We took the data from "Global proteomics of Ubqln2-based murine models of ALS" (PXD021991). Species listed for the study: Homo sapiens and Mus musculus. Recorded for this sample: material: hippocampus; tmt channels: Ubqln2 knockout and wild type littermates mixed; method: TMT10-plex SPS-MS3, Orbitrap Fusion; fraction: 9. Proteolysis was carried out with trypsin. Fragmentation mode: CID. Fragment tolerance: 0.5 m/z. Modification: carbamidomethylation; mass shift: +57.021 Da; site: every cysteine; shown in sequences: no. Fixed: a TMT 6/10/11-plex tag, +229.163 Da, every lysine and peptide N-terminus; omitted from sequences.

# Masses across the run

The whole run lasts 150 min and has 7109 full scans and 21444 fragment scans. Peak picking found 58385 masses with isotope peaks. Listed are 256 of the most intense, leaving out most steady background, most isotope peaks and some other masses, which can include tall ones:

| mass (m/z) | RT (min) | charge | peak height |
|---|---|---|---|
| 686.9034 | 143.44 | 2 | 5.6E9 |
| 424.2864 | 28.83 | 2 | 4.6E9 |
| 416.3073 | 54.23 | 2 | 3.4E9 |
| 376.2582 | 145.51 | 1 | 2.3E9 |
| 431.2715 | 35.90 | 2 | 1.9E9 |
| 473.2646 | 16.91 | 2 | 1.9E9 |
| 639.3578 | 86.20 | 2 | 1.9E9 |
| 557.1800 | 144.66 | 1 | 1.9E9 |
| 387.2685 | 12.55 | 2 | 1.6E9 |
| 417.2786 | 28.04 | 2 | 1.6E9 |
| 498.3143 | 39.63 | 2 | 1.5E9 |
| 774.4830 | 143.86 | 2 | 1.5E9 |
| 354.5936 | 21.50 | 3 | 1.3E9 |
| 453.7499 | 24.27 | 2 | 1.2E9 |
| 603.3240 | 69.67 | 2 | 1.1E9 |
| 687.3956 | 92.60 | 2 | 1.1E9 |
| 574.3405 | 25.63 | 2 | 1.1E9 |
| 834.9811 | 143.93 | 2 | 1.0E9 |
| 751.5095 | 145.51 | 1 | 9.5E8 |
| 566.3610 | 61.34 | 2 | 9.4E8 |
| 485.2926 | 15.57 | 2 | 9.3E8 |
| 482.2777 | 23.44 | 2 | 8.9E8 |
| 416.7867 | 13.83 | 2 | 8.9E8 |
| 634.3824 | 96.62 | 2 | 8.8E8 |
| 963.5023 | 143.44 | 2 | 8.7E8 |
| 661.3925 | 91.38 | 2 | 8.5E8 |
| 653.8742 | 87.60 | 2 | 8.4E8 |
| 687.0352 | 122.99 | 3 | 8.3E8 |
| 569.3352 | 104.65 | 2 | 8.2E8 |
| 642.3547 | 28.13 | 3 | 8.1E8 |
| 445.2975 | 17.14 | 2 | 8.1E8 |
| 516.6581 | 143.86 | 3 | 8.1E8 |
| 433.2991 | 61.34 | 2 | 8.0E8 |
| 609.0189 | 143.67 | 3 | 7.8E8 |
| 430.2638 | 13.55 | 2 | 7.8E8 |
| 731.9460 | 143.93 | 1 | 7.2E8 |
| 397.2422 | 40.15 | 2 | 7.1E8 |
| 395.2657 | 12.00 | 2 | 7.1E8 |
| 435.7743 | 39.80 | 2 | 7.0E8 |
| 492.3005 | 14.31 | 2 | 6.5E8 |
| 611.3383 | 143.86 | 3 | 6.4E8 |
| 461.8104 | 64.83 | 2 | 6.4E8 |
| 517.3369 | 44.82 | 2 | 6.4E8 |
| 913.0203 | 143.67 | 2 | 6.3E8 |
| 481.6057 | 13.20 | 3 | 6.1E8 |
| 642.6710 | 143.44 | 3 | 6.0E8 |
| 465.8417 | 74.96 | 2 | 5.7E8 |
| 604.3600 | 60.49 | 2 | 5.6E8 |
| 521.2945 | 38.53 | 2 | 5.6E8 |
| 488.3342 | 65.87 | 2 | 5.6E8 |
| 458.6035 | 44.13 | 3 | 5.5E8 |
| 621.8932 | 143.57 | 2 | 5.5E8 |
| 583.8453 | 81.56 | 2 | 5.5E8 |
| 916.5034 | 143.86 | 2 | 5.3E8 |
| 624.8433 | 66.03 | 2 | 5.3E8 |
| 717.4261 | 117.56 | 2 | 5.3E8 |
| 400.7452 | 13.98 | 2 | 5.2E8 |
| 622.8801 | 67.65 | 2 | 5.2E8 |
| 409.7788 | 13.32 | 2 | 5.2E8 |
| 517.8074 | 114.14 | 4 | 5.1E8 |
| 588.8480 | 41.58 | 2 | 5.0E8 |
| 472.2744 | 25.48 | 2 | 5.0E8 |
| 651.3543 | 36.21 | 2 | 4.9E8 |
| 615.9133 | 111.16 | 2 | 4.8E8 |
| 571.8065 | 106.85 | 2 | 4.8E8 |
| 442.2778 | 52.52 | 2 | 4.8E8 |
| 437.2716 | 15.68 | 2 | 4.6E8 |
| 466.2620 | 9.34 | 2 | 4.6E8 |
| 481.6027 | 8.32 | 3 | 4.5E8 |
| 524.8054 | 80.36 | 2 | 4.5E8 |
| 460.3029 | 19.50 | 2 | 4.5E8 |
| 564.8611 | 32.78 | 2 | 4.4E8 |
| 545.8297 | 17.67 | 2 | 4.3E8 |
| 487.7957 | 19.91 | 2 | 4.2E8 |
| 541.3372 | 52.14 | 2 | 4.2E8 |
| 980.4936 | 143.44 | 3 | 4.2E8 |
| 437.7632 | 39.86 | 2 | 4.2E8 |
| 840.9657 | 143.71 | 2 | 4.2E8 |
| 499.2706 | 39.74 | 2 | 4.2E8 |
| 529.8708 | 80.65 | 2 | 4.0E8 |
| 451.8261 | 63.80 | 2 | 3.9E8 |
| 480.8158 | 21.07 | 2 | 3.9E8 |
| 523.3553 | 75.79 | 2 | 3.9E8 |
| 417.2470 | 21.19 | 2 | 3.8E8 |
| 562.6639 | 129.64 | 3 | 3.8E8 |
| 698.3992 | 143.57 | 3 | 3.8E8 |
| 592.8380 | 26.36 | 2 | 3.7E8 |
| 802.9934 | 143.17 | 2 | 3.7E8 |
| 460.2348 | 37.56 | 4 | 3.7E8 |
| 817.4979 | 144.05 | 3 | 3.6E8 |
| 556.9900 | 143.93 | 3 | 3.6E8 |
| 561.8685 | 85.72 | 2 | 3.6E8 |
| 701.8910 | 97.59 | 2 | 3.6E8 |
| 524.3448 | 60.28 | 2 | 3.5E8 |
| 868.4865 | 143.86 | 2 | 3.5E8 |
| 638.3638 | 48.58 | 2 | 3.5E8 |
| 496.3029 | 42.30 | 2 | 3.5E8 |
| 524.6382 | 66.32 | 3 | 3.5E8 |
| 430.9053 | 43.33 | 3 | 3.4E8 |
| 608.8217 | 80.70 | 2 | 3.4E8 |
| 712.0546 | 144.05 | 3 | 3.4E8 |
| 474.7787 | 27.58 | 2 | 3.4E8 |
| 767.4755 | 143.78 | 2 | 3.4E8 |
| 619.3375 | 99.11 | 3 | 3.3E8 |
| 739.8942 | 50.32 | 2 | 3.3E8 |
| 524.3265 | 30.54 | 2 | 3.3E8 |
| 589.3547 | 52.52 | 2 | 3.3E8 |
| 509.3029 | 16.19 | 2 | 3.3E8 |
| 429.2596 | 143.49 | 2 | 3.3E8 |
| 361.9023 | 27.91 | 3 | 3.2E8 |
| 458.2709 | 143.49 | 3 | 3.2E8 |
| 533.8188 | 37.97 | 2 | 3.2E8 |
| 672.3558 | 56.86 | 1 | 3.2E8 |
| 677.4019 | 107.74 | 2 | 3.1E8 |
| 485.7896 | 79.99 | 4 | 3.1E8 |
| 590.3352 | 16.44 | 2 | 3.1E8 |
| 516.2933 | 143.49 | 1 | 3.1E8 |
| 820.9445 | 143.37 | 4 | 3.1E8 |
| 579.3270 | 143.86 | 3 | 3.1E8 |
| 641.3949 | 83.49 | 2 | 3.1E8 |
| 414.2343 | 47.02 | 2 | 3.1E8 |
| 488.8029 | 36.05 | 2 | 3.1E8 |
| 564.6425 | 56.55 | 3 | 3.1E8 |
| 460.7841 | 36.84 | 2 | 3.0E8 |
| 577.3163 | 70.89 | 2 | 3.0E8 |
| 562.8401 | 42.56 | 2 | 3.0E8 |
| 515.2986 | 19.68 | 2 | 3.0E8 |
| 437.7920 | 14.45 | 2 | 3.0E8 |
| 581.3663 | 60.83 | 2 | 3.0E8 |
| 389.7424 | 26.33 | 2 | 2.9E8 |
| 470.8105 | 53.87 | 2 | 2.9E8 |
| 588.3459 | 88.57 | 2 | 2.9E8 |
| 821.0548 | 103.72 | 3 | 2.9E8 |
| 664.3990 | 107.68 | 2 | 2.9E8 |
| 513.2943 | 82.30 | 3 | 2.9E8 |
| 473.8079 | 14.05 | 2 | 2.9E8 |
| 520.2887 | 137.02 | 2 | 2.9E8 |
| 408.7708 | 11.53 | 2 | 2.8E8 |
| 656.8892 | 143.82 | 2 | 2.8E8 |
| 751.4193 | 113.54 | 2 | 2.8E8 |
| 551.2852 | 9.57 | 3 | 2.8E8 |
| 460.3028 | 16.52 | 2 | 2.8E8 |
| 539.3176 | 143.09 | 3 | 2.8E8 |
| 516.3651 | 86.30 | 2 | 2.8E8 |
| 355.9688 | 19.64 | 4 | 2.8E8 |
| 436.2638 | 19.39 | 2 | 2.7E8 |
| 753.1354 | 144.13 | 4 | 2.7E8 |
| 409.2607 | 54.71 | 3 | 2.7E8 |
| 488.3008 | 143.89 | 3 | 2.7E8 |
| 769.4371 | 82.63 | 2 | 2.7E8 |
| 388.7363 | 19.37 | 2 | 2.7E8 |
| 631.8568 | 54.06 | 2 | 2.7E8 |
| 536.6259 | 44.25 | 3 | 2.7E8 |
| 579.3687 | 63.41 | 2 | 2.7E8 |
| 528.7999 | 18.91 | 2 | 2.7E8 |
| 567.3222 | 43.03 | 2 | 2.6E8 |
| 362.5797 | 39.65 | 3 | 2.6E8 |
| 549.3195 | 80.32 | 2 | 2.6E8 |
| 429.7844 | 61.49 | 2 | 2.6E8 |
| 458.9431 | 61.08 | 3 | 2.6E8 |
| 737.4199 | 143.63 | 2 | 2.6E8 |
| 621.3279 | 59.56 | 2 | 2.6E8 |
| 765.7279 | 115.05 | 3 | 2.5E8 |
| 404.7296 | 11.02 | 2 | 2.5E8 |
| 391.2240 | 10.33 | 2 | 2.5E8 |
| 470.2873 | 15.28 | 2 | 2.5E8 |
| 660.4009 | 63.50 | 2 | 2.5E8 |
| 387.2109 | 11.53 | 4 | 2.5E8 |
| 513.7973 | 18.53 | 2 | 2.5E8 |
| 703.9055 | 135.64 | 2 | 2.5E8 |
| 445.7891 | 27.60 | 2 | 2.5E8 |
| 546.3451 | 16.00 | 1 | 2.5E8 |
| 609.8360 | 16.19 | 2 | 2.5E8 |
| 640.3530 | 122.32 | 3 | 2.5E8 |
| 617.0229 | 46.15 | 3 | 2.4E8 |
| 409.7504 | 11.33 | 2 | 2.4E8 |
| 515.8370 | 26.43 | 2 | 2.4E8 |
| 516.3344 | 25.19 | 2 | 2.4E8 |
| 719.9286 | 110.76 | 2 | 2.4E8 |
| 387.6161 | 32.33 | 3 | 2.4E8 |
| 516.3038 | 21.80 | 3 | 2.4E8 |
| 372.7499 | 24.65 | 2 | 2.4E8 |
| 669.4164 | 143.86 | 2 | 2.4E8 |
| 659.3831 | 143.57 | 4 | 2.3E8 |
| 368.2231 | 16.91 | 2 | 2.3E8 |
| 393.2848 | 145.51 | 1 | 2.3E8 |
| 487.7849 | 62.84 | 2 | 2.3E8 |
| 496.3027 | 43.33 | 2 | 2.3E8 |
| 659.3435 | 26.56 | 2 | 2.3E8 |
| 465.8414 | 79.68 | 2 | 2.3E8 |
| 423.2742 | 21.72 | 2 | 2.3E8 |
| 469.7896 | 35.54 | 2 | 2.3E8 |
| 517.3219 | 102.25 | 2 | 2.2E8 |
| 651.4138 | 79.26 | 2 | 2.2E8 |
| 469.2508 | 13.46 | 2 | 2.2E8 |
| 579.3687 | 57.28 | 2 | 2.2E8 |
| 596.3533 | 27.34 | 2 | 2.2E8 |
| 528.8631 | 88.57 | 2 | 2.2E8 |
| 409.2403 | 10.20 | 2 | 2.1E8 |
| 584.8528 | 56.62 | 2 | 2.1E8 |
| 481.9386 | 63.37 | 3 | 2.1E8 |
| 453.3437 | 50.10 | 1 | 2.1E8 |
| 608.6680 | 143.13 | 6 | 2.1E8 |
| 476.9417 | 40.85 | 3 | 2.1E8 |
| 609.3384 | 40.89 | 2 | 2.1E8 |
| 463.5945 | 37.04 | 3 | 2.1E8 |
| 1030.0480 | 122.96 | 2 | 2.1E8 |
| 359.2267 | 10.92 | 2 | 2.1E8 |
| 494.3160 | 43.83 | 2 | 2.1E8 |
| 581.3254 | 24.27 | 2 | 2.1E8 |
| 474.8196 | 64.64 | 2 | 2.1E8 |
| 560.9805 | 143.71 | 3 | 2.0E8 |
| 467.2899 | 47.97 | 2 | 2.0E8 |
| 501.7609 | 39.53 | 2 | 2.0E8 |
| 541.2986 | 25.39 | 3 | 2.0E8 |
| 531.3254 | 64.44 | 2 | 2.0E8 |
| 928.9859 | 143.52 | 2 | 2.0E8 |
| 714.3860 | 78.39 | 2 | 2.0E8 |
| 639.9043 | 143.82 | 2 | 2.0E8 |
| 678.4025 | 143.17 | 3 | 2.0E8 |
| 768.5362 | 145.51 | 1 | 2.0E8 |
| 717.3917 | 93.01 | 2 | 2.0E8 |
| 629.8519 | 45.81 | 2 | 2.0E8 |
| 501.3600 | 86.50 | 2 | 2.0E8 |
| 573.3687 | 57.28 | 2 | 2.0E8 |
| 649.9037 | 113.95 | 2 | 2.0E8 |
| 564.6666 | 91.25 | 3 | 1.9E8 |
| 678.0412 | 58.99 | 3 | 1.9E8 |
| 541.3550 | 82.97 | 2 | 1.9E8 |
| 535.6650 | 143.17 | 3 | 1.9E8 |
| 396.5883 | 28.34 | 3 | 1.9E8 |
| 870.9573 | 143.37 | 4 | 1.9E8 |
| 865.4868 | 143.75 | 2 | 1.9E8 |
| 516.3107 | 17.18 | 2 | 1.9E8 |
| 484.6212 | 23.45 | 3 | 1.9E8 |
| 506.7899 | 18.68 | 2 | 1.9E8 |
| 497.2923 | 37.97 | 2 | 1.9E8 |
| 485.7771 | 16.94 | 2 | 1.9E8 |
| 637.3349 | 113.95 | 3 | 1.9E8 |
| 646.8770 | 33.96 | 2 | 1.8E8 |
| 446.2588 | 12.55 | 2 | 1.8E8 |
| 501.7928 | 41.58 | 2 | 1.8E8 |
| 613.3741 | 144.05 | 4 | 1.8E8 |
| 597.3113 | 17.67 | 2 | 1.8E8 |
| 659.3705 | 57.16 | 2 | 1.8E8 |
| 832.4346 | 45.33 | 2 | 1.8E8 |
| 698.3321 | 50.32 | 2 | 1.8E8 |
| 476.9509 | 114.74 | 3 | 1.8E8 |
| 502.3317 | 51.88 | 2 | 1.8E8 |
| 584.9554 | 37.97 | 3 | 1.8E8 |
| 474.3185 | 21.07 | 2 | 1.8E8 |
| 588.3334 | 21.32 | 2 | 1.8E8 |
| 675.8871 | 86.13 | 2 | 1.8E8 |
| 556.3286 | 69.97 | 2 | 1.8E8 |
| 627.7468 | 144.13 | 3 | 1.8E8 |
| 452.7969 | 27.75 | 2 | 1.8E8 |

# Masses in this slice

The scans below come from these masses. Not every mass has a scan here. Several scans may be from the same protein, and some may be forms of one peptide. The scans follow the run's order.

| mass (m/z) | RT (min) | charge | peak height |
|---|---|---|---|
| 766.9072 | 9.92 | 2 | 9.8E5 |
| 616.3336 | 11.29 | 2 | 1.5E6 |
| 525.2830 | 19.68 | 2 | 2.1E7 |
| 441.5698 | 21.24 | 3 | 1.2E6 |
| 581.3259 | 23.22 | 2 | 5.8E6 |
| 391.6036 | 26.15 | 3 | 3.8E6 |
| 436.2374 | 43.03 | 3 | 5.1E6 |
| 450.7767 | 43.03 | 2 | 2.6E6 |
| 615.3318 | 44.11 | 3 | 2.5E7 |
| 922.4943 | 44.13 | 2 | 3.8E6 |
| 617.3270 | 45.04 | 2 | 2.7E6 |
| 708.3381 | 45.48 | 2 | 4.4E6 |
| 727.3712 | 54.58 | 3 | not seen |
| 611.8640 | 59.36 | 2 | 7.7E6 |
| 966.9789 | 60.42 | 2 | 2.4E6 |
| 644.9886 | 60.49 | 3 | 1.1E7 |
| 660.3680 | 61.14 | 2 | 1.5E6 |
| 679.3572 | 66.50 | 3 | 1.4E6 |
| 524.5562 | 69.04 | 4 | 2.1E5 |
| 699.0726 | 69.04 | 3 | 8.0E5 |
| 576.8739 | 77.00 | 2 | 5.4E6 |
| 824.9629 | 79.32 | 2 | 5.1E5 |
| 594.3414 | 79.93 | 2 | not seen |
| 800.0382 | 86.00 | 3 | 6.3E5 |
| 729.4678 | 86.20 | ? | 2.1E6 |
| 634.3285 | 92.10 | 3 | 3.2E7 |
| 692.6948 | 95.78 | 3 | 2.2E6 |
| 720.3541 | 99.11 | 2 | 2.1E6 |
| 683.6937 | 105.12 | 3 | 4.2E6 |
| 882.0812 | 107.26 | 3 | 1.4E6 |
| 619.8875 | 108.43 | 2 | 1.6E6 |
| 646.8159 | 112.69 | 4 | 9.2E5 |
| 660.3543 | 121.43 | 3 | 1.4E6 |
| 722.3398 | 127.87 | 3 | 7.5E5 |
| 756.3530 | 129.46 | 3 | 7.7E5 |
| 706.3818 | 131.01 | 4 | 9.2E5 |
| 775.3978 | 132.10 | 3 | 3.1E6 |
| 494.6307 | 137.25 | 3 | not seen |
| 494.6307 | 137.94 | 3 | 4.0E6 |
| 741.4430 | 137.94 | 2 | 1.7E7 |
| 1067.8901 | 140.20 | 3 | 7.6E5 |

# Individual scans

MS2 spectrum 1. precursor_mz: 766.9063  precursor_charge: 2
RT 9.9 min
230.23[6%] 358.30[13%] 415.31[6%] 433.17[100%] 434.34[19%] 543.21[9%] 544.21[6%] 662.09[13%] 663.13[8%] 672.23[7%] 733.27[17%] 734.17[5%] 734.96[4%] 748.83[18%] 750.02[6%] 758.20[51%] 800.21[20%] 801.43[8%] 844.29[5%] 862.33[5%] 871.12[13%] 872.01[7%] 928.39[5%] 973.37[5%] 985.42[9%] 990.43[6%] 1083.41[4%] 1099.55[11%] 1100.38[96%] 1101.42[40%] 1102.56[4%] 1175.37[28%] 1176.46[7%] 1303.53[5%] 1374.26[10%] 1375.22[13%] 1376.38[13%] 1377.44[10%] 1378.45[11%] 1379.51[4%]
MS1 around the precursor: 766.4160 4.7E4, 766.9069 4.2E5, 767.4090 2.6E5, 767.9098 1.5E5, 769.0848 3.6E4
Call: QGQQQ[+0.9840]AGGDGK
Confidence: 50%
Other contenders: QGQQ[+0.9840]QAGGDGK (40%); QGQ[+0.9840]QQAGGDGK (10%)
Same sequence; the site is what is uncertain.
Fragment assignments (best match):
358.30,b1 or y6-H2O++
433.17,y2
434.34,y2 13C
543.21,b3
662.09,y5
733.27,y6
734.17,y6 13C
758.20,p-H2O++
800.21,b5
844.29,y7-H2O
862.33,y7
871.12,b6
872.01,b6 13C
928.39,b7
973.37,y8-NH3
985.42,b8
990.43,y8
1083.41,b9-NH3
1100.38,b9
1101.42,b9 13C
1175.37,y10
1176.46,y10 13C

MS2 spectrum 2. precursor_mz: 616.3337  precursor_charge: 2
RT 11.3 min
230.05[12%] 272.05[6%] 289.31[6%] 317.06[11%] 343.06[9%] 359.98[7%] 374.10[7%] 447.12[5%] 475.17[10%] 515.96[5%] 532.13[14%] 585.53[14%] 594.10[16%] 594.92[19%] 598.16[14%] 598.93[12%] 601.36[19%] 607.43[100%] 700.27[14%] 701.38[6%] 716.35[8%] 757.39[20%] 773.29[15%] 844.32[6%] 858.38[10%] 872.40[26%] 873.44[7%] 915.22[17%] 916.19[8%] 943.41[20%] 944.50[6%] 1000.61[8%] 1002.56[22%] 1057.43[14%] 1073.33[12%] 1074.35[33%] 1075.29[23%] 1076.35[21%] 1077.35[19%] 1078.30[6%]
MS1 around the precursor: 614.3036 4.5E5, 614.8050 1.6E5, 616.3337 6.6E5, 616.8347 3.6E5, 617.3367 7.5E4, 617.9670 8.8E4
Call: SGTGPSGVAGGR
Confidence: 99%
Fragment assignments:
272.05,y3-NH3
317.06,b1
343.06,y4-NH3
359.98,y4
374.10,b2
447.12,a3
475.17,b3
532.13,b4
607.43,p-H2O++
700.27,y8
701.38,y8 13C
716.35,b6
757.39,y9
773.29,b7
844.32,a8
858.38,y10
872.40,b8
873.44,b8 13C
943.41,b9
944.50,b9 13C
1057.43,b11

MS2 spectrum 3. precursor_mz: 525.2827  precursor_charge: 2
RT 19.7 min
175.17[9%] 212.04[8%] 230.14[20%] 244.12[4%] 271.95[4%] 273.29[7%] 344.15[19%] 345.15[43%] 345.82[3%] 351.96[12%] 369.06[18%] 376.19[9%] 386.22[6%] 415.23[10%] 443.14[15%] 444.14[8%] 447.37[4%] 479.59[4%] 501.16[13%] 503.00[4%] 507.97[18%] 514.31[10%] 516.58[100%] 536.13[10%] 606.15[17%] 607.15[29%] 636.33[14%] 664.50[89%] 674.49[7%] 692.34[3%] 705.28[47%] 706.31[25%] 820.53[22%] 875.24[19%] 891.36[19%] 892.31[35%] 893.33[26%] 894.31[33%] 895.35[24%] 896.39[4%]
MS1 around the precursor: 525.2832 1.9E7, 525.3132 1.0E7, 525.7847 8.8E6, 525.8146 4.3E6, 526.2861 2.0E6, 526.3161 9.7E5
Call: DVGYPNR
Confidence: 95%
Fragment assignments:
175.17,y1
271.95,y2-NH3
345.15,b1
369.06,y3-NH3
386.22,y3
501.16,b3
516.58,p-H2O++
606.15,y5
664.50,b4
705.28,y6
706.31,y6 13C
875.24,b6

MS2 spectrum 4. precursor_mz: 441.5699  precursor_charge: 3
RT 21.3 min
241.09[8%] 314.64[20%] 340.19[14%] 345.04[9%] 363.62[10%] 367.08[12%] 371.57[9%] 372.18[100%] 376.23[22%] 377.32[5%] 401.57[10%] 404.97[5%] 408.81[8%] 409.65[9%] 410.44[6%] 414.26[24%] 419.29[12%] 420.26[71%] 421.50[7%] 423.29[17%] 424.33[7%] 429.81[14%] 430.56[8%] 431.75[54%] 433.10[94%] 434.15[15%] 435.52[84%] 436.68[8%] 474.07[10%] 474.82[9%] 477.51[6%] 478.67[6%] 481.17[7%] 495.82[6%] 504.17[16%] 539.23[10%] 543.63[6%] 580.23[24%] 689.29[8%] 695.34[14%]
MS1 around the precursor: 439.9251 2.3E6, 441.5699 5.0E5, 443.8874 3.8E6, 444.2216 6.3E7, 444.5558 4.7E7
Call: HNM[+15.9949]DFGK
Confidence: 98%
Fragment assignments:
241.09,b2++
314.64,b3++
367.08,b1
372.18,b4++
376.23,y1
377.32,y1 13C
433.10,y2
434.15,y2 13C
435.52,p-H2O+++
474.07,b6++
478.67,y6++
481.17,b2
580.23,y3
695.34,y4

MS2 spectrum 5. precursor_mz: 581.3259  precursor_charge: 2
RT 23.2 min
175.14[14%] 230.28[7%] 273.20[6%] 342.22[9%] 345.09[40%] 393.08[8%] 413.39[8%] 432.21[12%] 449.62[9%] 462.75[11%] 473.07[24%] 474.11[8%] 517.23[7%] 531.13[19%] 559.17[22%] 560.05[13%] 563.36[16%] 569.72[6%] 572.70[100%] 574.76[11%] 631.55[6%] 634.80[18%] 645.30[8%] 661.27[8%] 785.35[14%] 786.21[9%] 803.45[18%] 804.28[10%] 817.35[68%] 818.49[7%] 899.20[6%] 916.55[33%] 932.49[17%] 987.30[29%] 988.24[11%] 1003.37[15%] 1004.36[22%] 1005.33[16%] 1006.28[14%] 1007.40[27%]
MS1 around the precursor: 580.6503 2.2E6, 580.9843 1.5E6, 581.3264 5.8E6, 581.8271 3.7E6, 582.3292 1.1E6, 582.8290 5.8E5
Call: DSVNGTLAR
Confidence: 99%
Fragment assignments:
175.14,y1
342.22,y3-NH3
345.09,b1
432.21,b2
517.23,y5
531.13,b3
572.70,p-H2O++
631.55,y6
645.30,b4
785.35,b6-H2O
786.21,b6-H2O 13C
803.45,b6
804.28,b6 13C
817.35,y8
818.49,y8 13C
916.55,b7
987.30,b8
988.24,b8 13C

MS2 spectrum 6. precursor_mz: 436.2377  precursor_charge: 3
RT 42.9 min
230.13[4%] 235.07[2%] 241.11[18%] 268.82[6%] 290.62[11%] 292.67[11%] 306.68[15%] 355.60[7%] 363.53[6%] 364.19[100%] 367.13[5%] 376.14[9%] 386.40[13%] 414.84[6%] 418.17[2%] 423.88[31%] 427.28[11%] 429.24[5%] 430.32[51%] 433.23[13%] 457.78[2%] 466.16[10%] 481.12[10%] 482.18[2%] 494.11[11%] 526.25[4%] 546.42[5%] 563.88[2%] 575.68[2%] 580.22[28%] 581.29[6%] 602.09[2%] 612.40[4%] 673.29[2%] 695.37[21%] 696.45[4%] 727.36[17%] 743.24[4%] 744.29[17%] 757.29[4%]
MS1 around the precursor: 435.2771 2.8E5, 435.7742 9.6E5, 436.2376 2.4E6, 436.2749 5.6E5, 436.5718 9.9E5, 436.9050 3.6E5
Relative to scan 4, this peptide measures about 16.00 Da lighter. The peaks in common include scan 4's b1, b2, b2++, y1, y2, y3 and y4. Shifted by that mass, divided by the ion's charge: scan 4's b3++ to 306.68, b4++ to 364.19, b6++ to 466.16.
Call: HNMDFGK
Confidence: 99%
Fragment assignments:
241.11,b2++
290.62,y3++
306.68,b3++
364.19,b4++
367.13,b1
376.14,y1
430.32,p-H2O+++
433.23,y2
466.16,b6++
481.12,b2
482.18,b2 13C
580.22,y3
581.29,y3 13C
612.40,b3
695.37,y4
696.45,y4 13C
727.36,b4

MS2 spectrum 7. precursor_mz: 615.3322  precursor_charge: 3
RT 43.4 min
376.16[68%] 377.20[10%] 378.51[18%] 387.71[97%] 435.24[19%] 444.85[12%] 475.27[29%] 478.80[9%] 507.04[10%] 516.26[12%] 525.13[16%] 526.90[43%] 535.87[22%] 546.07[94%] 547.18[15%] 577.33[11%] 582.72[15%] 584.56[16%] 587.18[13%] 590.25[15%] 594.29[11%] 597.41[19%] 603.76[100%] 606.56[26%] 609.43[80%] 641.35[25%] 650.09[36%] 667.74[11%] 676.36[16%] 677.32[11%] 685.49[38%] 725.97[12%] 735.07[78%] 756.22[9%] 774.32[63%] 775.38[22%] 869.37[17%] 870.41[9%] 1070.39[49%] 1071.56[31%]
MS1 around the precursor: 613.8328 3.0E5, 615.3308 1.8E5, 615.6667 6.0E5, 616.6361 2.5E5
Call: TSGAPPESNPSDVK
Confidence: 99%
Fragment assignments:
376.16,y1
377.20,y1 13C
387.71,y5++
435.24,b7++
444.85,y6++
475.27,y2
478.80,b8++
526.90,b9-H2O++
535.87,b9++
546.07,b4
547.18,b4 13C
590.25,y3
609.43,p-H2O+++
650.09,y10++
676.36,b12-H2O++ or y11-H2O++
677.32,y4
685.49,y11++ or b12++
725.97,b13-H2O++
735.07,b13++
774.32,y5
775.38,y5 13C
869.37,b7
1070.39,b9
1071.56,b9 13C

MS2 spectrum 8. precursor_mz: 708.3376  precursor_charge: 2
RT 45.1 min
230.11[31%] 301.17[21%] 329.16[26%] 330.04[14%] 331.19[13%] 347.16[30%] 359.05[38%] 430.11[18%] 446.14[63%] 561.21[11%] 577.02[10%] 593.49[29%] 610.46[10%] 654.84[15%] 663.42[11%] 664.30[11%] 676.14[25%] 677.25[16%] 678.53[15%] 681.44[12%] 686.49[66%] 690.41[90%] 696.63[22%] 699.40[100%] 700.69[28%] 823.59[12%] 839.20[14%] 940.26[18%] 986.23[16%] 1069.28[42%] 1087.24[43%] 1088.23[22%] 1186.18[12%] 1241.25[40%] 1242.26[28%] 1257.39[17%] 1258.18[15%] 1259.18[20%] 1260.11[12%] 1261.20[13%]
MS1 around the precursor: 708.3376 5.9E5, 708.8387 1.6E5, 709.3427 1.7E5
Call: VTYDMTEGDR
Confidence: 99%
Fragment assignments:
301.17,a1
329.16,b1
347.16,y3
430.11,b2
577.02,y5
699.40,p-H2O++
839.20,b5
940.26,b6
986.23,y8
1069.28,b7
1087.24,y9
1088.23,y9 13C
1241.25,b9
1242.26,b9 13C

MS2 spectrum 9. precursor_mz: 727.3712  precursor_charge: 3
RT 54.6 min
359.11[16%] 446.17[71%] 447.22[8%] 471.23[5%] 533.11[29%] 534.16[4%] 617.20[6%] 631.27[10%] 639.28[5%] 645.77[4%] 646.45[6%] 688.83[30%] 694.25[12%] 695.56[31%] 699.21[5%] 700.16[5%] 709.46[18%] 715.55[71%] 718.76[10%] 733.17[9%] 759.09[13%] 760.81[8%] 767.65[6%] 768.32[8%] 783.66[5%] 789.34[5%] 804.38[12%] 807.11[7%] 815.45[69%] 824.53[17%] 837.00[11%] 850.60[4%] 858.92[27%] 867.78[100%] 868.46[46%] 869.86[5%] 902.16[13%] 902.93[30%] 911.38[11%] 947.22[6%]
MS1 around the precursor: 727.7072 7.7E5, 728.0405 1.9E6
Call: QSSVTSQSQDVASLSSPSR
Confidence: 99%
Fragment assignments:
359.11,y3
446.17,y4
447.22,y4 13C
533.11,y5
534.16,y5 13C
617.20,y12++
631.27,b4
639.28,b10++
688.83,b11++
715.55,b12-H2O++
733.17,y7
759.09,b13-H2O++
804.38,y8
815.45,b14-H2O++
824.53,b14++
858.92,b15-H2O++
867.78,b15++
868.46,y17++
911.38,b16++

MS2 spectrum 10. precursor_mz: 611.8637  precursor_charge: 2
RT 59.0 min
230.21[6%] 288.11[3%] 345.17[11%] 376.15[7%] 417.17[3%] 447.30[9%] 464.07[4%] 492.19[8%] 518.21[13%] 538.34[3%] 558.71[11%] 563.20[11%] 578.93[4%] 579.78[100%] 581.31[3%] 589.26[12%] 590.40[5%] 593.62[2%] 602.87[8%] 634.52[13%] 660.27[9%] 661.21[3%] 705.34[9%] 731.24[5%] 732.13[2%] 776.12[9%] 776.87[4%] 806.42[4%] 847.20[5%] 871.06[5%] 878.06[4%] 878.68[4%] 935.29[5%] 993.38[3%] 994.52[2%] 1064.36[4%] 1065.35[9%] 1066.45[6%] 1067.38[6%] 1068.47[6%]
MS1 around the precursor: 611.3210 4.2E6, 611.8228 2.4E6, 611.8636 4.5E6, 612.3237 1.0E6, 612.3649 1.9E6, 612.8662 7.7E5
Call: DFAAAAAK
Confidence: 99%
Fragment assignments:
345.17,b1
376.15,y1
447.30,y2
464.07,a2
492.19,b2
518.21,y3
563.20,b3
589.26,y4
590.40,y4 13C
602.87,p-H2O++
660.27,y5
661.21,y5 13C
705.34,b5
731.24,y6
732.13,y6 13C
776.12,b6
847.20,b7

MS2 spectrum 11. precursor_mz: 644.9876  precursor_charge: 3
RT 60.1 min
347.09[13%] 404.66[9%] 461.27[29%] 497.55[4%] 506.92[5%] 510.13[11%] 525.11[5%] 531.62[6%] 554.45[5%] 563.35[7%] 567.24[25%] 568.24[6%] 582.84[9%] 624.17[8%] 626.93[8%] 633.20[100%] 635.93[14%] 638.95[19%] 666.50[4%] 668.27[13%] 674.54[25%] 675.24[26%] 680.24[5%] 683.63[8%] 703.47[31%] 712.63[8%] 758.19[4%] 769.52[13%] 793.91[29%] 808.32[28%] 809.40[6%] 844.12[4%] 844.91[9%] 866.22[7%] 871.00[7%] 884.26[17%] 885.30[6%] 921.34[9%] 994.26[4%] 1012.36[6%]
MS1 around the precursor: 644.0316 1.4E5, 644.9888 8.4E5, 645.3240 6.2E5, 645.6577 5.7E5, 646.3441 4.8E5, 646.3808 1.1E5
Call: EASYQLQDTTGYTAR
Confidence: 99%
Fragment assignments:
347.09,y3
404.66,b5++
461.27,b6++
506.92,y9++
510.13,y4
525.11,b7++
563.35,y10++
567.24,y5
568.24,y5 13C
582.84,b8++
624.17,b9-H2O++
633.20,b9++
638.95,p-H2O+++
668.27,y6
675.24,b10-H2O++ or b10-NH3++
680.24,b4
703.47,b11-H2O++
793.91,b12++
808.32,b5
809.40,b5 13C
871.00,b14-H2O++
884.26,y8
885.30,y8 13C
921.34,b6
1012.36,y9

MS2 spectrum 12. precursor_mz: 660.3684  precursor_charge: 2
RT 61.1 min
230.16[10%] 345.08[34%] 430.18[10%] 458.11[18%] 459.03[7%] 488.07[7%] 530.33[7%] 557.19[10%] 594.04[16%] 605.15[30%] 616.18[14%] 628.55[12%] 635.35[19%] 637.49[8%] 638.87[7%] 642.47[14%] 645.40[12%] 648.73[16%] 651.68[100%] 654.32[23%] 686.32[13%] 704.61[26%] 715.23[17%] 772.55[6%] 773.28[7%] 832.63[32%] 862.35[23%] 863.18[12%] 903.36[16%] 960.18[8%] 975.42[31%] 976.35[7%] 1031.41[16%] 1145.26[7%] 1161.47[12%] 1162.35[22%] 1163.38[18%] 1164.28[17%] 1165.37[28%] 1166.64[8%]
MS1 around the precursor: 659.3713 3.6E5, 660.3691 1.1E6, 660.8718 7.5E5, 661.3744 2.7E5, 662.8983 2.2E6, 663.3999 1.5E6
Call: DIFVQAQNR
Confidence: 99%
Fragment assignments:
345.08,b1
430.18,a2
458.11,b2
459.03,b2 13C
605.15,b3
616.18,y5
651.68,p-H2O++
686.32,b4-H2O
715.23,y6
862.35,y7
863.18,y7 13C
903.36,b6
975.42,y8
976.35,y8 13C
1031.41,b7

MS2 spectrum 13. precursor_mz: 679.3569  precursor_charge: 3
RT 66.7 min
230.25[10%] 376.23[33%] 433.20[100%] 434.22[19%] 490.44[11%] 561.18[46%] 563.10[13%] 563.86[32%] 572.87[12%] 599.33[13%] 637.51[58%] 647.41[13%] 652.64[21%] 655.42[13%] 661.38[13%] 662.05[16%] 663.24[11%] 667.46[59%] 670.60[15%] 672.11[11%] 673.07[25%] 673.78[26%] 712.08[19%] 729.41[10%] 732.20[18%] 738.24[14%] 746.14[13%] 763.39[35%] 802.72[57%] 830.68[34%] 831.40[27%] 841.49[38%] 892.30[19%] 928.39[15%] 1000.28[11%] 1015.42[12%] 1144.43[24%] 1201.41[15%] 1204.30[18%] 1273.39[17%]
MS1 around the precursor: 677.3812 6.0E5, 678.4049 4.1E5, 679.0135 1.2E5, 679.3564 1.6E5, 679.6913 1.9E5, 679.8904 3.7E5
Call: GALQIESSEESDQGK
Confidence: 99%
Fragment assignments:
376.23,y1
433.20,y2
434.22,y2 13C
561.18,y3
563.86,b9-H2O++
572.87,b9++
599.33,b4
637.51,b10++
712.08,b5
729.41,b12-H2O++
738.24,b12++
763.39,y5
802.72,b13++
830.68,b14++
841.49,b6
892.30,y6
928.39,b7
1015.42,b8
1144.43,b9
1273.39,b10

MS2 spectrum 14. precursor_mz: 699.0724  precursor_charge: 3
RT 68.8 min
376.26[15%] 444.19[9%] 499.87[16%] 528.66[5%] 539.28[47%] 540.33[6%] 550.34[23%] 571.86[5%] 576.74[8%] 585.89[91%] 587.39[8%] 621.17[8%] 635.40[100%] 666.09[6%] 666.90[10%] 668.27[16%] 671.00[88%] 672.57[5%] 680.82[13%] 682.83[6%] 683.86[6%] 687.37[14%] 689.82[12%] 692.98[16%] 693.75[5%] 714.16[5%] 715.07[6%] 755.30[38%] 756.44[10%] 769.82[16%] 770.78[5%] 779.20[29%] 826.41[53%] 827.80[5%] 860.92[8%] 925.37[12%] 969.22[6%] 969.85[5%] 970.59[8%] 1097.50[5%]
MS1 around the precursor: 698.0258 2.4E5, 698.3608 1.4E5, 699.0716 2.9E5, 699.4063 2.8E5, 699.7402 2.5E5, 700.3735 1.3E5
Call: KPNAETAVASEYK
Confidence: 99%
Fragment assignments:
376.26,y1
499.87,b5++
539.28,y2
550.34,b6++
585.89,b7++
587.39,b1
635.40,b8++
668.27,y3
671.00,b9++
692.98,p-H2O+++
755.30,y4
756.44,y4 13C
769.82,b11-H2O++
779.20,b11++
826.41,y5
860.92,b12++
925.37,y6
970.59,a5
1097.50,y8

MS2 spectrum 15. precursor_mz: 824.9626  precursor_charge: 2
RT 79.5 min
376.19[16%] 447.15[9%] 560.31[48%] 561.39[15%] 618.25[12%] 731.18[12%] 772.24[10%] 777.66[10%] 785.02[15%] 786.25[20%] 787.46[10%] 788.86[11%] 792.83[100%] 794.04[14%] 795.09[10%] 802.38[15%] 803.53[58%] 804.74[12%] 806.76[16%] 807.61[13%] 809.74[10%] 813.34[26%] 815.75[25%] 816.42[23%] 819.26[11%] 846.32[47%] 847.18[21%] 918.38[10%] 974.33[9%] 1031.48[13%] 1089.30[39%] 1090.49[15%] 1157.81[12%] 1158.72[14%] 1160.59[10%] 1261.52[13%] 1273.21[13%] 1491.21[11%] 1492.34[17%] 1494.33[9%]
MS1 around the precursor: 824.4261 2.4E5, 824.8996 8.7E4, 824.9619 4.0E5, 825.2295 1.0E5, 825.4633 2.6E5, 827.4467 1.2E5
Call: ASTELDQDLAK
Confidence: 99%
Fragment assignments:
376.19,y1
447.15,y2
560.31,y3
561.39,y3 13C
618.25,b4
731.18,b5
786.25,y5-NH3
803.53,y5
815.75,p-H2O++
846.32,b6
847.18,b6 13C
918.38,y6
974.33,b7
1031.48,y7
1089.30,b8
1090.49,b8 13C
1160.59,y8
1261.52,y9

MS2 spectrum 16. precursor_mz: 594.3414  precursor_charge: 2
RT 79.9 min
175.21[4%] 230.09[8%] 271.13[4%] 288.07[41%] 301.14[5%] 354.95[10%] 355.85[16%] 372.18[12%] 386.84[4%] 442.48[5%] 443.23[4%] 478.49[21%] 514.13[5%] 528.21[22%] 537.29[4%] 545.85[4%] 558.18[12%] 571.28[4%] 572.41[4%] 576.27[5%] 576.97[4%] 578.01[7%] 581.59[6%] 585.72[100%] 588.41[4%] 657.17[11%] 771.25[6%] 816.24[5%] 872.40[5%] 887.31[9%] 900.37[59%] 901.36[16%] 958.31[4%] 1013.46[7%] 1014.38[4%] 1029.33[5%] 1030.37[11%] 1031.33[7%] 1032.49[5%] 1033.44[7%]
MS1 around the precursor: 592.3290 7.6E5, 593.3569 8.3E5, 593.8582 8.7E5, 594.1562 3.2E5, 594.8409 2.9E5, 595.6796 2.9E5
Call: AAWVNEIR
Confidence: 99%
Fragment assignments:
271.13,y2-NH3
288.07,y2
301.14,b1
372.18,b2
514.13,y4-NH3
558.18,b3
657.17,b4
771.25,b5
816.24,y6
872.40,a6
887.31,y7
900.37,b6
901.36,b6 13C
1013.46,b7
1014.38,b7 13C

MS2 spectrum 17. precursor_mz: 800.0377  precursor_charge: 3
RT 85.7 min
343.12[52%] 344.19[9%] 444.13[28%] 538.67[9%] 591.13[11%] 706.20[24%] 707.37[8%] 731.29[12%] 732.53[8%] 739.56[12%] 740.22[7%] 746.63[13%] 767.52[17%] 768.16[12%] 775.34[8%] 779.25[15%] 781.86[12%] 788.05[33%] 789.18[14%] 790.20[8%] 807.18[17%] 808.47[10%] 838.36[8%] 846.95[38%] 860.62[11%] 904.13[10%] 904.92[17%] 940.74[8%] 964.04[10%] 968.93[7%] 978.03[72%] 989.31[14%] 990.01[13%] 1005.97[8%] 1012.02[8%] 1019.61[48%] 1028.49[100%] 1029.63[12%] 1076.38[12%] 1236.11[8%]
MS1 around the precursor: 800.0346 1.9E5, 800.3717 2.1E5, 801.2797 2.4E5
Call: MNQQEESCQNLTDFTPAR
Confidence: 99%
Fragment assignments:
343.12,y3
444.13,y4
538.67,b7++
591.13,y5
706.20,y6
707.37,y6 13C
731.29,b4
739.56,b10++
807.18,y7
846.95,b12++
904.13,b13++
968.93,b14-H2O++
978.03,b14++
989.31,b6
1019.61,y17++
1028.49,b15++
1076.38,b7

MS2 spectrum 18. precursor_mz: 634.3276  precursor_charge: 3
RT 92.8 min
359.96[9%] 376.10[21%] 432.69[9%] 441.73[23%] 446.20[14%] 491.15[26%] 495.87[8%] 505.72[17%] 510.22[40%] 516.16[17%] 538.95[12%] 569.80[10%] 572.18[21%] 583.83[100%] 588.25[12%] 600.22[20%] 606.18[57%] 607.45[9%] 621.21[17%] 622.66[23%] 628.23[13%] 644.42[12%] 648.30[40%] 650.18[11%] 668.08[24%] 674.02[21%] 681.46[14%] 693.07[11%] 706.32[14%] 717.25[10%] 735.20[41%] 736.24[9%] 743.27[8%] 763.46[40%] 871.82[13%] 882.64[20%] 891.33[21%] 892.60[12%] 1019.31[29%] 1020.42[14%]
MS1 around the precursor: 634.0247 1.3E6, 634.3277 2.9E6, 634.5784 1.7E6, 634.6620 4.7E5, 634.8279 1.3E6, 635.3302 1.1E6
Call: QLEYQQFEDDK
Confidence: 99%
Fragment assignments:
376.10,y1
441.73,y5++
446.20,b5++
491.15,y2
505.72,y6++
510.22,b6++
569.80,y7++
572.18,a3
583.83,b7++
600.22,b3
606.18,y3
628.23,p-H2O+++
648.30,b8++
717.25,y4-H2O
735.20,y4
736.24,y4 13C
763.46,b10++
891.33,b5
1019.31,b6
1020.42,b6 13C

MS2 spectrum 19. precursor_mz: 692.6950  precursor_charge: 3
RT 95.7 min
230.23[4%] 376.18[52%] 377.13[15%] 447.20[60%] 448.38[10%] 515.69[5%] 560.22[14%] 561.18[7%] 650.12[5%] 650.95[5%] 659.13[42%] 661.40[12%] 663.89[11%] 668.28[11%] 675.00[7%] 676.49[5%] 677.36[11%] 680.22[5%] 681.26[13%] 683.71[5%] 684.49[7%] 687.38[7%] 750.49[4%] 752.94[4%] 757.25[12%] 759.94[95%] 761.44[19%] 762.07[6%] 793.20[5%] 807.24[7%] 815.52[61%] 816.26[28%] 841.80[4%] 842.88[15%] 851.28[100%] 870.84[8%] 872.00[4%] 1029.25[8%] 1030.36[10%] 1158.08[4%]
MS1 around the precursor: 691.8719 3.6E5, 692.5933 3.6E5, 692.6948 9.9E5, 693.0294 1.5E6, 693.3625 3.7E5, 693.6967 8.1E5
Call: VGDAGM[+15.9949]PGVEENDLAK
Confidence: 95%
Fragment assignments:
376.18,y1
377.13,y1 13C
447.20,y2
448.38,y2 13C
560.22,y3
561.18,y3 13C
752.94,y12++
815.52,b14++
841.80,b15-H2O++
851.28,b15++
1029.25,b9
1030.36,y7-NH3

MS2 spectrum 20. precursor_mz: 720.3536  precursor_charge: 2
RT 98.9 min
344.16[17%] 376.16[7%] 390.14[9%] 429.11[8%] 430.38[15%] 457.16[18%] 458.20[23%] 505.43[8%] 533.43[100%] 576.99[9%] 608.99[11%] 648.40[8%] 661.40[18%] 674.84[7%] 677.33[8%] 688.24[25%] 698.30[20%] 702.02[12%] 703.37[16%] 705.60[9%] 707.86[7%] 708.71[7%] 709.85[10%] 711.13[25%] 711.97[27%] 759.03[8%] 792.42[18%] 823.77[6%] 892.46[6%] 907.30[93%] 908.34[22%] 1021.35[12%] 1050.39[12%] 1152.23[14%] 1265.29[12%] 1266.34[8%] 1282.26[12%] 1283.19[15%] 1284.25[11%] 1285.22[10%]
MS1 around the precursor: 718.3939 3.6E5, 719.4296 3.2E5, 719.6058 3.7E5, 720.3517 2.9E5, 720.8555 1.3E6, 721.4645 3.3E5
Call: CTGLMDNMLR
Confidence: 99%
Fragment assignments:
390.14,b1
533.43,y4
648.40,y5
661.40,b4
711.13,p-H2O++
792.42,b5
892.46,y7
907.30,b6
908.34,b6 13C
1021.35,b7
1050.39,y9
1152.23,b8
1265.29,b9
1266.34,b9 13C

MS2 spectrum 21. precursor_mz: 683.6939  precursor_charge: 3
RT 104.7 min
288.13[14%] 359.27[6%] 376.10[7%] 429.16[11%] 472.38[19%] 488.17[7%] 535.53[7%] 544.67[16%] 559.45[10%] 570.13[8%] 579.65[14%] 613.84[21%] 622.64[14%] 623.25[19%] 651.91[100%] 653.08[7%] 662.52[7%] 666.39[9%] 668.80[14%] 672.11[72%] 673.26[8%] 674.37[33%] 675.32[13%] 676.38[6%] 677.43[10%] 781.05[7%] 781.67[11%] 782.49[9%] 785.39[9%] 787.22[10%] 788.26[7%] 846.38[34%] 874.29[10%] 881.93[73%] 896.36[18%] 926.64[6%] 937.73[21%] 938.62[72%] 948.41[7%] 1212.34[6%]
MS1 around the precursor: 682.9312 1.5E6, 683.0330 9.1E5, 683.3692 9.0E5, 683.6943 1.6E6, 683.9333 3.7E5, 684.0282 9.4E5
Call: no peptide assigned

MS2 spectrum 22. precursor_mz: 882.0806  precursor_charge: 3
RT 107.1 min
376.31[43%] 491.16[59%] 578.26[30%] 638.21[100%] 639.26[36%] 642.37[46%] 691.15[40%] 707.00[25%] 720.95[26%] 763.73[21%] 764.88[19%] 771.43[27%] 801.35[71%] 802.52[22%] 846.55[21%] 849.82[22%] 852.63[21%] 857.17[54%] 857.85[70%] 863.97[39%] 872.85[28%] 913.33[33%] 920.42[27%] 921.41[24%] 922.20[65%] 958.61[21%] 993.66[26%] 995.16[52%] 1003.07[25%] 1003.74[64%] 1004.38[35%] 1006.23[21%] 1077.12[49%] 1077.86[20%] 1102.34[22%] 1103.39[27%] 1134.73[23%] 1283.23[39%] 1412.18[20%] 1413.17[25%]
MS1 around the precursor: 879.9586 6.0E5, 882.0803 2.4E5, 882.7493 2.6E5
Call: NAYLNNSNYEEGDEYFDK via the M+1 peak
Confidence: 98%
Fragment assignments:
376.31,y1
491.16,y2
578.26,b3
638.21,y3
639.26,y3 13C
642.37,b9++
691.15,b4
707.00,b10++
771.43,b11++
801.35,y4
802.52,y4 13C
857.85,b13++
922.20,b14++
1003.74,b15++
1006.23,b7
1077.12,b16++
1102.34,y7
1103.39,b8-NH3
1134.73,b17++

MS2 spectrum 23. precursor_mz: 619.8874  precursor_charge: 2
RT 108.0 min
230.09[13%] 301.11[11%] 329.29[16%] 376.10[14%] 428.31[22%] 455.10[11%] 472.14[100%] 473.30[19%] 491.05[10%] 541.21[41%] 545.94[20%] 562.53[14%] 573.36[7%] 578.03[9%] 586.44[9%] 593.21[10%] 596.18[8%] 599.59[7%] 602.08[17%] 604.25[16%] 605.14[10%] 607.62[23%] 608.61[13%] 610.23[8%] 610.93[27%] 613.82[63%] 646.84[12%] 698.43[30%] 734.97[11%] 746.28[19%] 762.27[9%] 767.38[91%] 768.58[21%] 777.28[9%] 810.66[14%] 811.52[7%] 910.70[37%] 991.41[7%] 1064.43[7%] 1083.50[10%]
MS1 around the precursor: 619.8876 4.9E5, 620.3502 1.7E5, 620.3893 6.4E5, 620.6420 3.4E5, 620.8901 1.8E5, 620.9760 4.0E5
Call: VVLPEPSIR
Confidence: 99%
Fragment assignments:
301.11,a1 or y5++
329.29,b1
428.31,b2
472.14,y4
473.30,y4 13C
541.21,b3
610.93,p-H2O++
698.43,y6
767.38,b5
910.70,y8
1064.43,b8

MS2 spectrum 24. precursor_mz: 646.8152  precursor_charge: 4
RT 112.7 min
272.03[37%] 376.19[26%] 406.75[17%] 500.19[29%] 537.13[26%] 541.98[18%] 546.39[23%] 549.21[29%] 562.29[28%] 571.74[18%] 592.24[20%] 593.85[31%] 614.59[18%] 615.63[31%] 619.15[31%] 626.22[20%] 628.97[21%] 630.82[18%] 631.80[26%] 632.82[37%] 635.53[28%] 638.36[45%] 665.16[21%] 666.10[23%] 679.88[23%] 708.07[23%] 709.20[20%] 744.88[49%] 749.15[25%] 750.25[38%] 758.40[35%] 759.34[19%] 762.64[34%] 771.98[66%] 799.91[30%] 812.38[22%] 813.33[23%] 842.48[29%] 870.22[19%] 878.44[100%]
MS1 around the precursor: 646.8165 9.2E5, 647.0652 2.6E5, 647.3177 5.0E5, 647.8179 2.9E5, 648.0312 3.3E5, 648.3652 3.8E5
Call: AMEEGVNHMWTVSAFQQHPR
Confidence: 99%
Fragment assignments:
272.03,y2
406.75,y6++
537.13,y4
549.21,b8++
665.16,y5
708.07,b10++
758.40,b11++
771.98,b18+++
812.38,y6
813.33,y13++
842.48,b13-H2O++
870.22,y14++

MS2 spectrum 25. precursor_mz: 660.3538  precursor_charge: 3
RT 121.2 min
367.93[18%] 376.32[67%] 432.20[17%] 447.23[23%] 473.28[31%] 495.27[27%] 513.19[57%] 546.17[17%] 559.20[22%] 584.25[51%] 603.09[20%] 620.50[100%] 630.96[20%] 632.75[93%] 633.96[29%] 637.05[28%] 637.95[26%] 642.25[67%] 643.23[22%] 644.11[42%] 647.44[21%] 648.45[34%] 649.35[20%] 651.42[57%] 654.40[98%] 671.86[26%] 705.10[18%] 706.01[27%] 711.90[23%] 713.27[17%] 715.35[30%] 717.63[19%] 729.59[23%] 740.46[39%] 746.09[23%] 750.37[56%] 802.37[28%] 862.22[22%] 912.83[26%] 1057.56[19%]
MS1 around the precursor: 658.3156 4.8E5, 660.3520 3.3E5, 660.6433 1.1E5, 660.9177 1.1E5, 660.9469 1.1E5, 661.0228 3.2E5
Call: YEDIPAAQFMAHK
Confidence: 99%
Fragment assignments:
376.32,y1
495.27,b7++ or y2-H2O
513.19,y2
559.20,b8++
584.25,y3
632.75,b9++
637.05,b3
654.40,p-H2O+++
671.86,y10++
715.35,y4
729.59,y11++
750.37,b4
802.37,b12++
862.22,y5

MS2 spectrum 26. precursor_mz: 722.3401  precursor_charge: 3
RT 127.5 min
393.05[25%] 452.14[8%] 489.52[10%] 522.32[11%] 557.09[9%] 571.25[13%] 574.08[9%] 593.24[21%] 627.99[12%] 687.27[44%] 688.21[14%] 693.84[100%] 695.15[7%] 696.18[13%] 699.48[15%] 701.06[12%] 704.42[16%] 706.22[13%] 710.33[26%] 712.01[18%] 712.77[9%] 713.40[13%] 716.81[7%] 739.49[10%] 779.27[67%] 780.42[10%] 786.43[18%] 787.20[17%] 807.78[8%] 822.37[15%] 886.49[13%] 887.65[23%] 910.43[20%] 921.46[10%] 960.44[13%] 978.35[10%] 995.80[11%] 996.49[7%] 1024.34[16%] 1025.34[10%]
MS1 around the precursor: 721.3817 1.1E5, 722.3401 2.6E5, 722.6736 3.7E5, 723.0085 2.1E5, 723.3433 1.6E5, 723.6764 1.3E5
Call: ACLISM[+15.9949]GYNMGEAEFAR
Confidence: 99%
Fragment assignments:
393.05,y3
522.32,y4
571.25,b8++
593.24,y5
687.27,b4
688.21,b4 13C
693.84,b10++
696.18,y12++
713.40,b11-H2O++
779.27,y7
780.42,y7 13C
822.37,b13++
910.43,y8
921.46,b6
960.44,b7-H2O or b15++
978.35,b7
995.80,b16++
1024.34,y9
1025.34,y9 13C

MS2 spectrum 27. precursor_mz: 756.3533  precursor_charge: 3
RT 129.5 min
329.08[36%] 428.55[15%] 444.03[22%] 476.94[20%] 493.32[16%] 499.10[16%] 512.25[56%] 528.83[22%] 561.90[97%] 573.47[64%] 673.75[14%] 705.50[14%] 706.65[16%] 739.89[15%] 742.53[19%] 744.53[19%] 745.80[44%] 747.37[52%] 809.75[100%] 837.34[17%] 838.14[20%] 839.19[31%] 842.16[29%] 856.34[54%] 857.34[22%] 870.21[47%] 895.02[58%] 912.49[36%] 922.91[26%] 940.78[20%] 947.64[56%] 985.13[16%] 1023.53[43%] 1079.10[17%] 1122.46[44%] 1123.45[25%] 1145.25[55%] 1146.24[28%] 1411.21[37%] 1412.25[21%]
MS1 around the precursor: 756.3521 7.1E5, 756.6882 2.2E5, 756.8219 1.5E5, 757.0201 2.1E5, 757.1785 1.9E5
Call: GMLCGFGAVCEPSVEDPGR
Confidence: 90%
Fragment assignments:
329.08,y3
428.55,y8++
444.03,y4
493.32,y9++
561.90,b9++
573.47,y10++
706.65,b11++
745.80,b12-H2O++
856.34,y8
857.34,y8 13C
912.49,b15++
985.13,y9
1023.53,b8
1122.46,b9
1123.45,b9 13C
1145.25,y10
1146.24,y10 13C

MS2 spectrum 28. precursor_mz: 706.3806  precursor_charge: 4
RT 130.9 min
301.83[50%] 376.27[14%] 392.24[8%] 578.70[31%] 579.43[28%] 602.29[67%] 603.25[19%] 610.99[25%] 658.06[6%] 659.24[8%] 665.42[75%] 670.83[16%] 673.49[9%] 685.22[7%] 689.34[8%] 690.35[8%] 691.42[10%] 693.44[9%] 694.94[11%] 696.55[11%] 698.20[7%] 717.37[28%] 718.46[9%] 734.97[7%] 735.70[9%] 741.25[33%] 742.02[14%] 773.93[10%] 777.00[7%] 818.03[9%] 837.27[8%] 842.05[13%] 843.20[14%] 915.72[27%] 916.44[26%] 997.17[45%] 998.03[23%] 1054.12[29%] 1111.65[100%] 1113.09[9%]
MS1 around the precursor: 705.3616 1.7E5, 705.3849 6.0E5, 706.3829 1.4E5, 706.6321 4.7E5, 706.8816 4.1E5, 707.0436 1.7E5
Call: QQTPDKPSPNMFYIDPEK
Confidence: 99%
Fragment assignments:
301.83,y3++
376.27,y1
578.70,b6++
602.29,y3
603.25,y3 13C
670.83,b8++
693.44,y9++
717.37,y4
718.46,y4 13C
842.05,b11++
915.72,b12++
997.17,b13++

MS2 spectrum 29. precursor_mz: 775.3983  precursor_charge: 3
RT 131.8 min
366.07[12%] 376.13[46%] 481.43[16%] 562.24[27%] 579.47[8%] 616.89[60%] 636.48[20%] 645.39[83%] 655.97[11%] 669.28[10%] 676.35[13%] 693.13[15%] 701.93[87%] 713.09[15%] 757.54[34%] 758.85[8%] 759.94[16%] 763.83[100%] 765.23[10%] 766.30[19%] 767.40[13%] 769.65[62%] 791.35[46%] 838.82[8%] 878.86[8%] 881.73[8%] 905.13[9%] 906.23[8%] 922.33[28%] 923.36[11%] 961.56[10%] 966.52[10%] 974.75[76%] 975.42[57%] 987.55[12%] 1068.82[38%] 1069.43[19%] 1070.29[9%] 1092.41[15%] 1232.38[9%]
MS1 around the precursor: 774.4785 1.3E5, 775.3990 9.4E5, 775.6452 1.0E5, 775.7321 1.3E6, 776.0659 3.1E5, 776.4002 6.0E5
Call: VQQATTENMGLMDNWK
Confidence: 99%
Fragment assignments:
376.13,y1
562.24,y2
616.89,b9++
636.48,b10-H2O++
645.39,b10++
669.28,y9++
676.35,y3
701.93,b11++
757.54,b5
769.65,p-H2O+++
791.35,y4
881.73,b14++
922.33,y5
923.36,y5 13C
974.75,b15++
987.55,b7
1092.41,y7
1232.38,b9

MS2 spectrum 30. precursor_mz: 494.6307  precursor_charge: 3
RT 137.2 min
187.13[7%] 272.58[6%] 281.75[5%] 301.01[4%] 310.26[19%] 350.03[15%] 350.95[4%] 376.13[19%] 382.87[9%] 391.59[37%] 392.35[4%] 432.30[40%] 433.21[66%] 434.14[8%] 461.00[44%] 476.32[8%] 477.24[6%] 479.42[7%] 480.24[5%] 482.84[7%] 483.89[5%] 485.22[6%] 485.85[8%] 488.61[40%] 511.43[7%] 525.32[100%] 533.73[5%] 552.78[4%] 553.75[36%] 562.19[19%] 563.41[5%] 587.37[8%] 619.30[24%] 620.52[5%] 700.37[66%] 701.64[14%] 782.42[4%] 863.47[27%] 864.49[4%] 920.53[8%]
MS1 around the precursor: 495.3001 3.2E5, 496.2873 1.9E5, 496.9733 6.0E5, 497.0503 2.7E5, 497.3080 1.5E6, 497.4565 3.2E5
Call: FPLIYGEGK
Confidence: 99%
Fragment assignments:
281.75,y3++
310.26,y4++
376.13,y1
382.87,y5-H2O++
391.59,y5++
432.30,b5++
433.21,y2
434.14,y2 13C
461.00,b6++
488.61,p-H2O+++
525.32,b7++
553.75,b8++ or y8++
562.19,y3
587.37,b3
619.30,y4
700.37,b4
782.42,y5
863.47,b5
864.49,b5 13C
920.53,b6

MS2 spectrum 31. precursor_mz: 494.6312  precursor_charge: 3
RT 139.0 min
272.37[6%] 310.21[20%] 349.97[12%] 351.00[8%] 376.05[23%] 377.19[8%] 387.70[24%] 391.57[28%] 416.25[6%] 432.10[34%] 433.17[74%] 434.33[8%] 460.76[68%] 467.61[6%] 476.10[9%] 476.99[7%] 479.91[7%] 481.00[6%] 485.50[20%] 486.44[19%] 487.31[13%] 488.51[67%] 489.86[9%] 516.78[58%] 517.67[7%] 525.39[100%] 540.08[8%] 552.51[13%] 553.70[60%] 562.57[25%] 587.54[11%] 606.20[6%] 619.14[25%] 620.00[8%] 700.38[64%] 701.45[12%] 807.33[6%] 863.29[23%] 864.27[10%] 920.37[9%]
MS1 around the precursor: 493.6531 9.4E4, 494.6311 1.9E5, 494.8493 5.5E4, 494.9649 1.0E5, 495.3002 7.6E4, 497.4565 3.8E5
The same precursor as scan 30, but 2 min later. The peaks in common include scan 30's b6, b6++, b7++, y1, y2, y4, y4++ and y5++.
Call: FPLIYGEGK
Confidence: 99%
Fragment assignments:
310.21,y4++
376.05,y1
391.57,y5++
416.25,y2-NH3
432.10,b5++
433.17,y2
434.33,y2 13C
460.76,b6++
488.51,p-H2O+++
525.39,b7++
553.70,b8++ or y8++
619.14,y4
620.00,y4 13C
700.38,b4
701.45,b4 13C
863.29,b5
864.27,b5 13C
920.37,b6

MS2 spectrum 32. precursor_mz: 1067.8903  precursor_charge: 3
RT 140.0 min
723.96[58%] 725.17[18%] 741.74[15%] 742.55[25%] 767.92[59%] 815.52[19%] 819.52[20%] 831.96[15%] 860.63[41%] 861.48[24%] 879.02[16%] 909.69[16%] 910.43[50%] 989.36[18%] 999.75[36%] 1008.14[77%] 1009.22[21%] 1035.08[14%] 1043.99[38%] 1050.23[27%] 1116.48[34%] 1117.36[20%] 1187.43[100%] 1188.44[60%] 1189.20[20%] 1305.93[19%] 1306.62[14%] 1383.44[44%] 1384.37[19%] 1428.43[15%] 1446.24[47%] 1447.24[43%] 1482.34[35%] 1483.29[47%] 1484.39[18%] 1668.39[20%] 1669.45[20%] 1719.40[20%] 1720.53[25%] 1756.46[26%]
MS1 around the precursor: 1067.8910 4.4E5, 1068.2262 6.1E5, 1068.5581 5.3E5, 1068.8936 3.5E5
Call: QGTLSVDGEAPVVGESPSGTDGLNLDTK
Confidence: 90%
Fragment assignments:
723.96,y12++
741.74,b13++
815.52,b6
819.52,y5
831.96,y14++
860.63,y15++
910.43,y16++
989.36,y7
1008.14,y18++
1043.99,y19++
1116.48,b9
1117.36,b9 13C
1187.43,b10
1188.44,b10 13C
1305.93,b25++
1383.44,b12
1384.37,b12 13C

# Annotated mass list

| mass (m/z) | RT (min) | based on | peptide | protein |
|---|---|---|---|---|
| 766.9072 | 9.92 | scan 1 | QGQQQ[+0.9840]AGGDGK (site uncertain) | Hnrnpu |
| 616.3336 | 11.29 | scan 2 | SGTGPSGVAGGR | Iqsec2 |
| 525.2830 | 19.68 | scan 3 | DVGYPNR | Iqsec2 |
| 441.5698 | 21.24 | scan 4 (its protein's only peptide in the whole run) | HNM[+15.9949]DFGK | Cmip (rests on one peptide) |
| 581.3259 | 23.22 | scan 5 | DSVNGTLAR | Iqsec2 |
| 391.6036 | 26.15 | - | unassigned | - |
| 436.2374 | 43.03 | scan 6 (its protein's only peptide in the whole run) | HNMDFGK | Cmip (rests on one peptide) |
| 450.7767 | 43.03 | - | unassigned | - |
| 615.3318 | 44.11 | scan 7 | TSGAPPESNPSDVK | Nfasc |
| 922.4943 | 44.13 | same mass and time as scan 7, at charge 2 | TSGAPPESNPSDVK | Nfasc |
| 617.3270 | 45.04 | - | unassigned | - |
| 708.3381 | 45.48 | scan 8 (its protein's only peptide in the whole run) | VTYDMTEGDR | Pcdh19 (rests on one peptide) |
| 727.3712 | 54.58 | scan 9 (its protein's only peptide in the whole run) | QSSVTSQSQDVASLSSPSR | Atp2b2 (rests on one peptide) |
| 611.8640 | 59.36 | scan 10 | DFAAAAAK | Epb41l3 |
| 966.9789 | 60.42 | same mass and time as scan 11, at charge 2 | EASYQLQDTTGYTAR | Iqsec2 |
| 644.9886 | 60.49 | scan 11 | EASYQLQDTTGYTAR | Iqsec2 |
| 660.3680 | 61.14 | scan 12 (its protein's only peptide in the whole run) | DIFVQAQNR | Fam234b (rests on one peptide) |
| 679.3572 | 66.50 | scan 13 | GALQIESSEESDQGK | Ptprf |
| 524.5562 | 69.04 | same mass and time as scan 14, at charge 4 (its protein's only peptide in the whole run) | KPNAETAVASEYK | Wapl (rests on one peptide) |
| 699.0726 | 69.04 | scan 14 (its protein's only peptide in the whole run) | KPNAETAVASEYK | Wapl (rests on one peptide) |
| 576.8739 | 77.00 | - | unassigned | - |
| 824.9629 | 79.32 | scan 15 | ASTELDQDLAK | Nfasc |
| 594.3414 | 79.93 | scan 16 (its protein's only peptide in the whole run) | AAWVNEIR | Mcf2l (rests on one peptide) |
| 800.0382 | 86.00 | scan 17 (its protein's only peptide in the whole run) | MNQQEESCQNLTDFTPAR | Ajap1 (rests on one peptide) |
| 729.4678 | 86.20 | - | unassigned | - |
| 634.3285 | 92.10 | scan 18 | QLEYQQFEDDK | Epb41l3 |
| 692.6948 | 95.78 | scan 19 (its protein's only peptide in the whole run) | VGDAGM[+15.9949]PGVEENDLAK | Golm2 (rests on one peptide) |
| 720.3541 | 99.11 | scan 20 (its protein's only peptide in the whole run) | CTGLMDNMLR | Ndufc2 (rests on one peptide) |
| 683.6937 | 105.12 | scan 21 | unassigned | - |
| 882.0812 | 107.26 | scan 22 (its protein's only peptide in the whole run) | NAYLNNSNYEEGDEYFDK via the M+1 peak | Slc12a6 (rests on one peptide) |
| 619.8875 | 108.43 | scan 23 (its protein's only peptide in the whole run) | VVLPEPSIR | Grk3 (rests on one peptide) |
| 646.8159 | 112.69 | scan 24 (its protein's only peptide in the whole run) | AMEEGVNHMWTVSAFQQHPR | Gnpda2 (rests on one peptide) |
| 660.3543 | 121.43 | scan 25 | YEDIPAAQFMAHK | Keap1 |
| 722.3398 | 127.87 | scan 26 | ACLISM[+15.9949]GYNMGEAEFAR | Actn1 |
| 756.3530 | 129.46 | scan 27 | GMLCGFGAVCEPSVEDPGR | Agrn |
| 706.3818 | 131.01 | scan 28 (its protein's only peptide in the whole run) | QQTPDKPSPNMFYIDPEK | Cdh13 (rests on one peptide) |
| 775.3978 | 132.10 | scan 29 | VQQATTENMGLMDNWK | Clip2 |
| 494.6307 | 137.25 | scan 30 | FPLIYGEGK | Ppm1h |
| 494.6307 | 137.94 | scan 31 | FPLIYGEGK | Ppm1h |
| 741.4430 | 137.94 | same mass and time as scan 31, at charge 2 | FPLIYGEGK | Ppm1h |
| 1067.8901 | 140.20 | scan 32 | QGTLSVDGEAPVVGESPSGTDGLNLDTK | Agrn |

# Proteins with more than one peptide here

- Scans 2, 3, 5 and 11: 4 peptides of IQ motif and SEC7 domain-containing protein 2 (Iqsec2, Q5DU25). These scans cover residues 113-119, 136-150, 658-669 and 1104-1112 of its 1478 residues.
- Scans 7 and 15: 2 peptides of Neurofascin (Nfasc, Q810U3). These scans cover residues 594-604 and 722-735 of its 1240 residues.
- Scans 10 and 18: 2 peptides of Band 4.1-like protein 3 (Epb41l3, Q9WV92). These scans cover residues 76-94 of its 929 residues.
- Scans 27 and 32: 2 peptides of Agrin (Agrn, A2ASQ1). These scans cover residues 69-87 and 1347-1374 of its 1950 residues.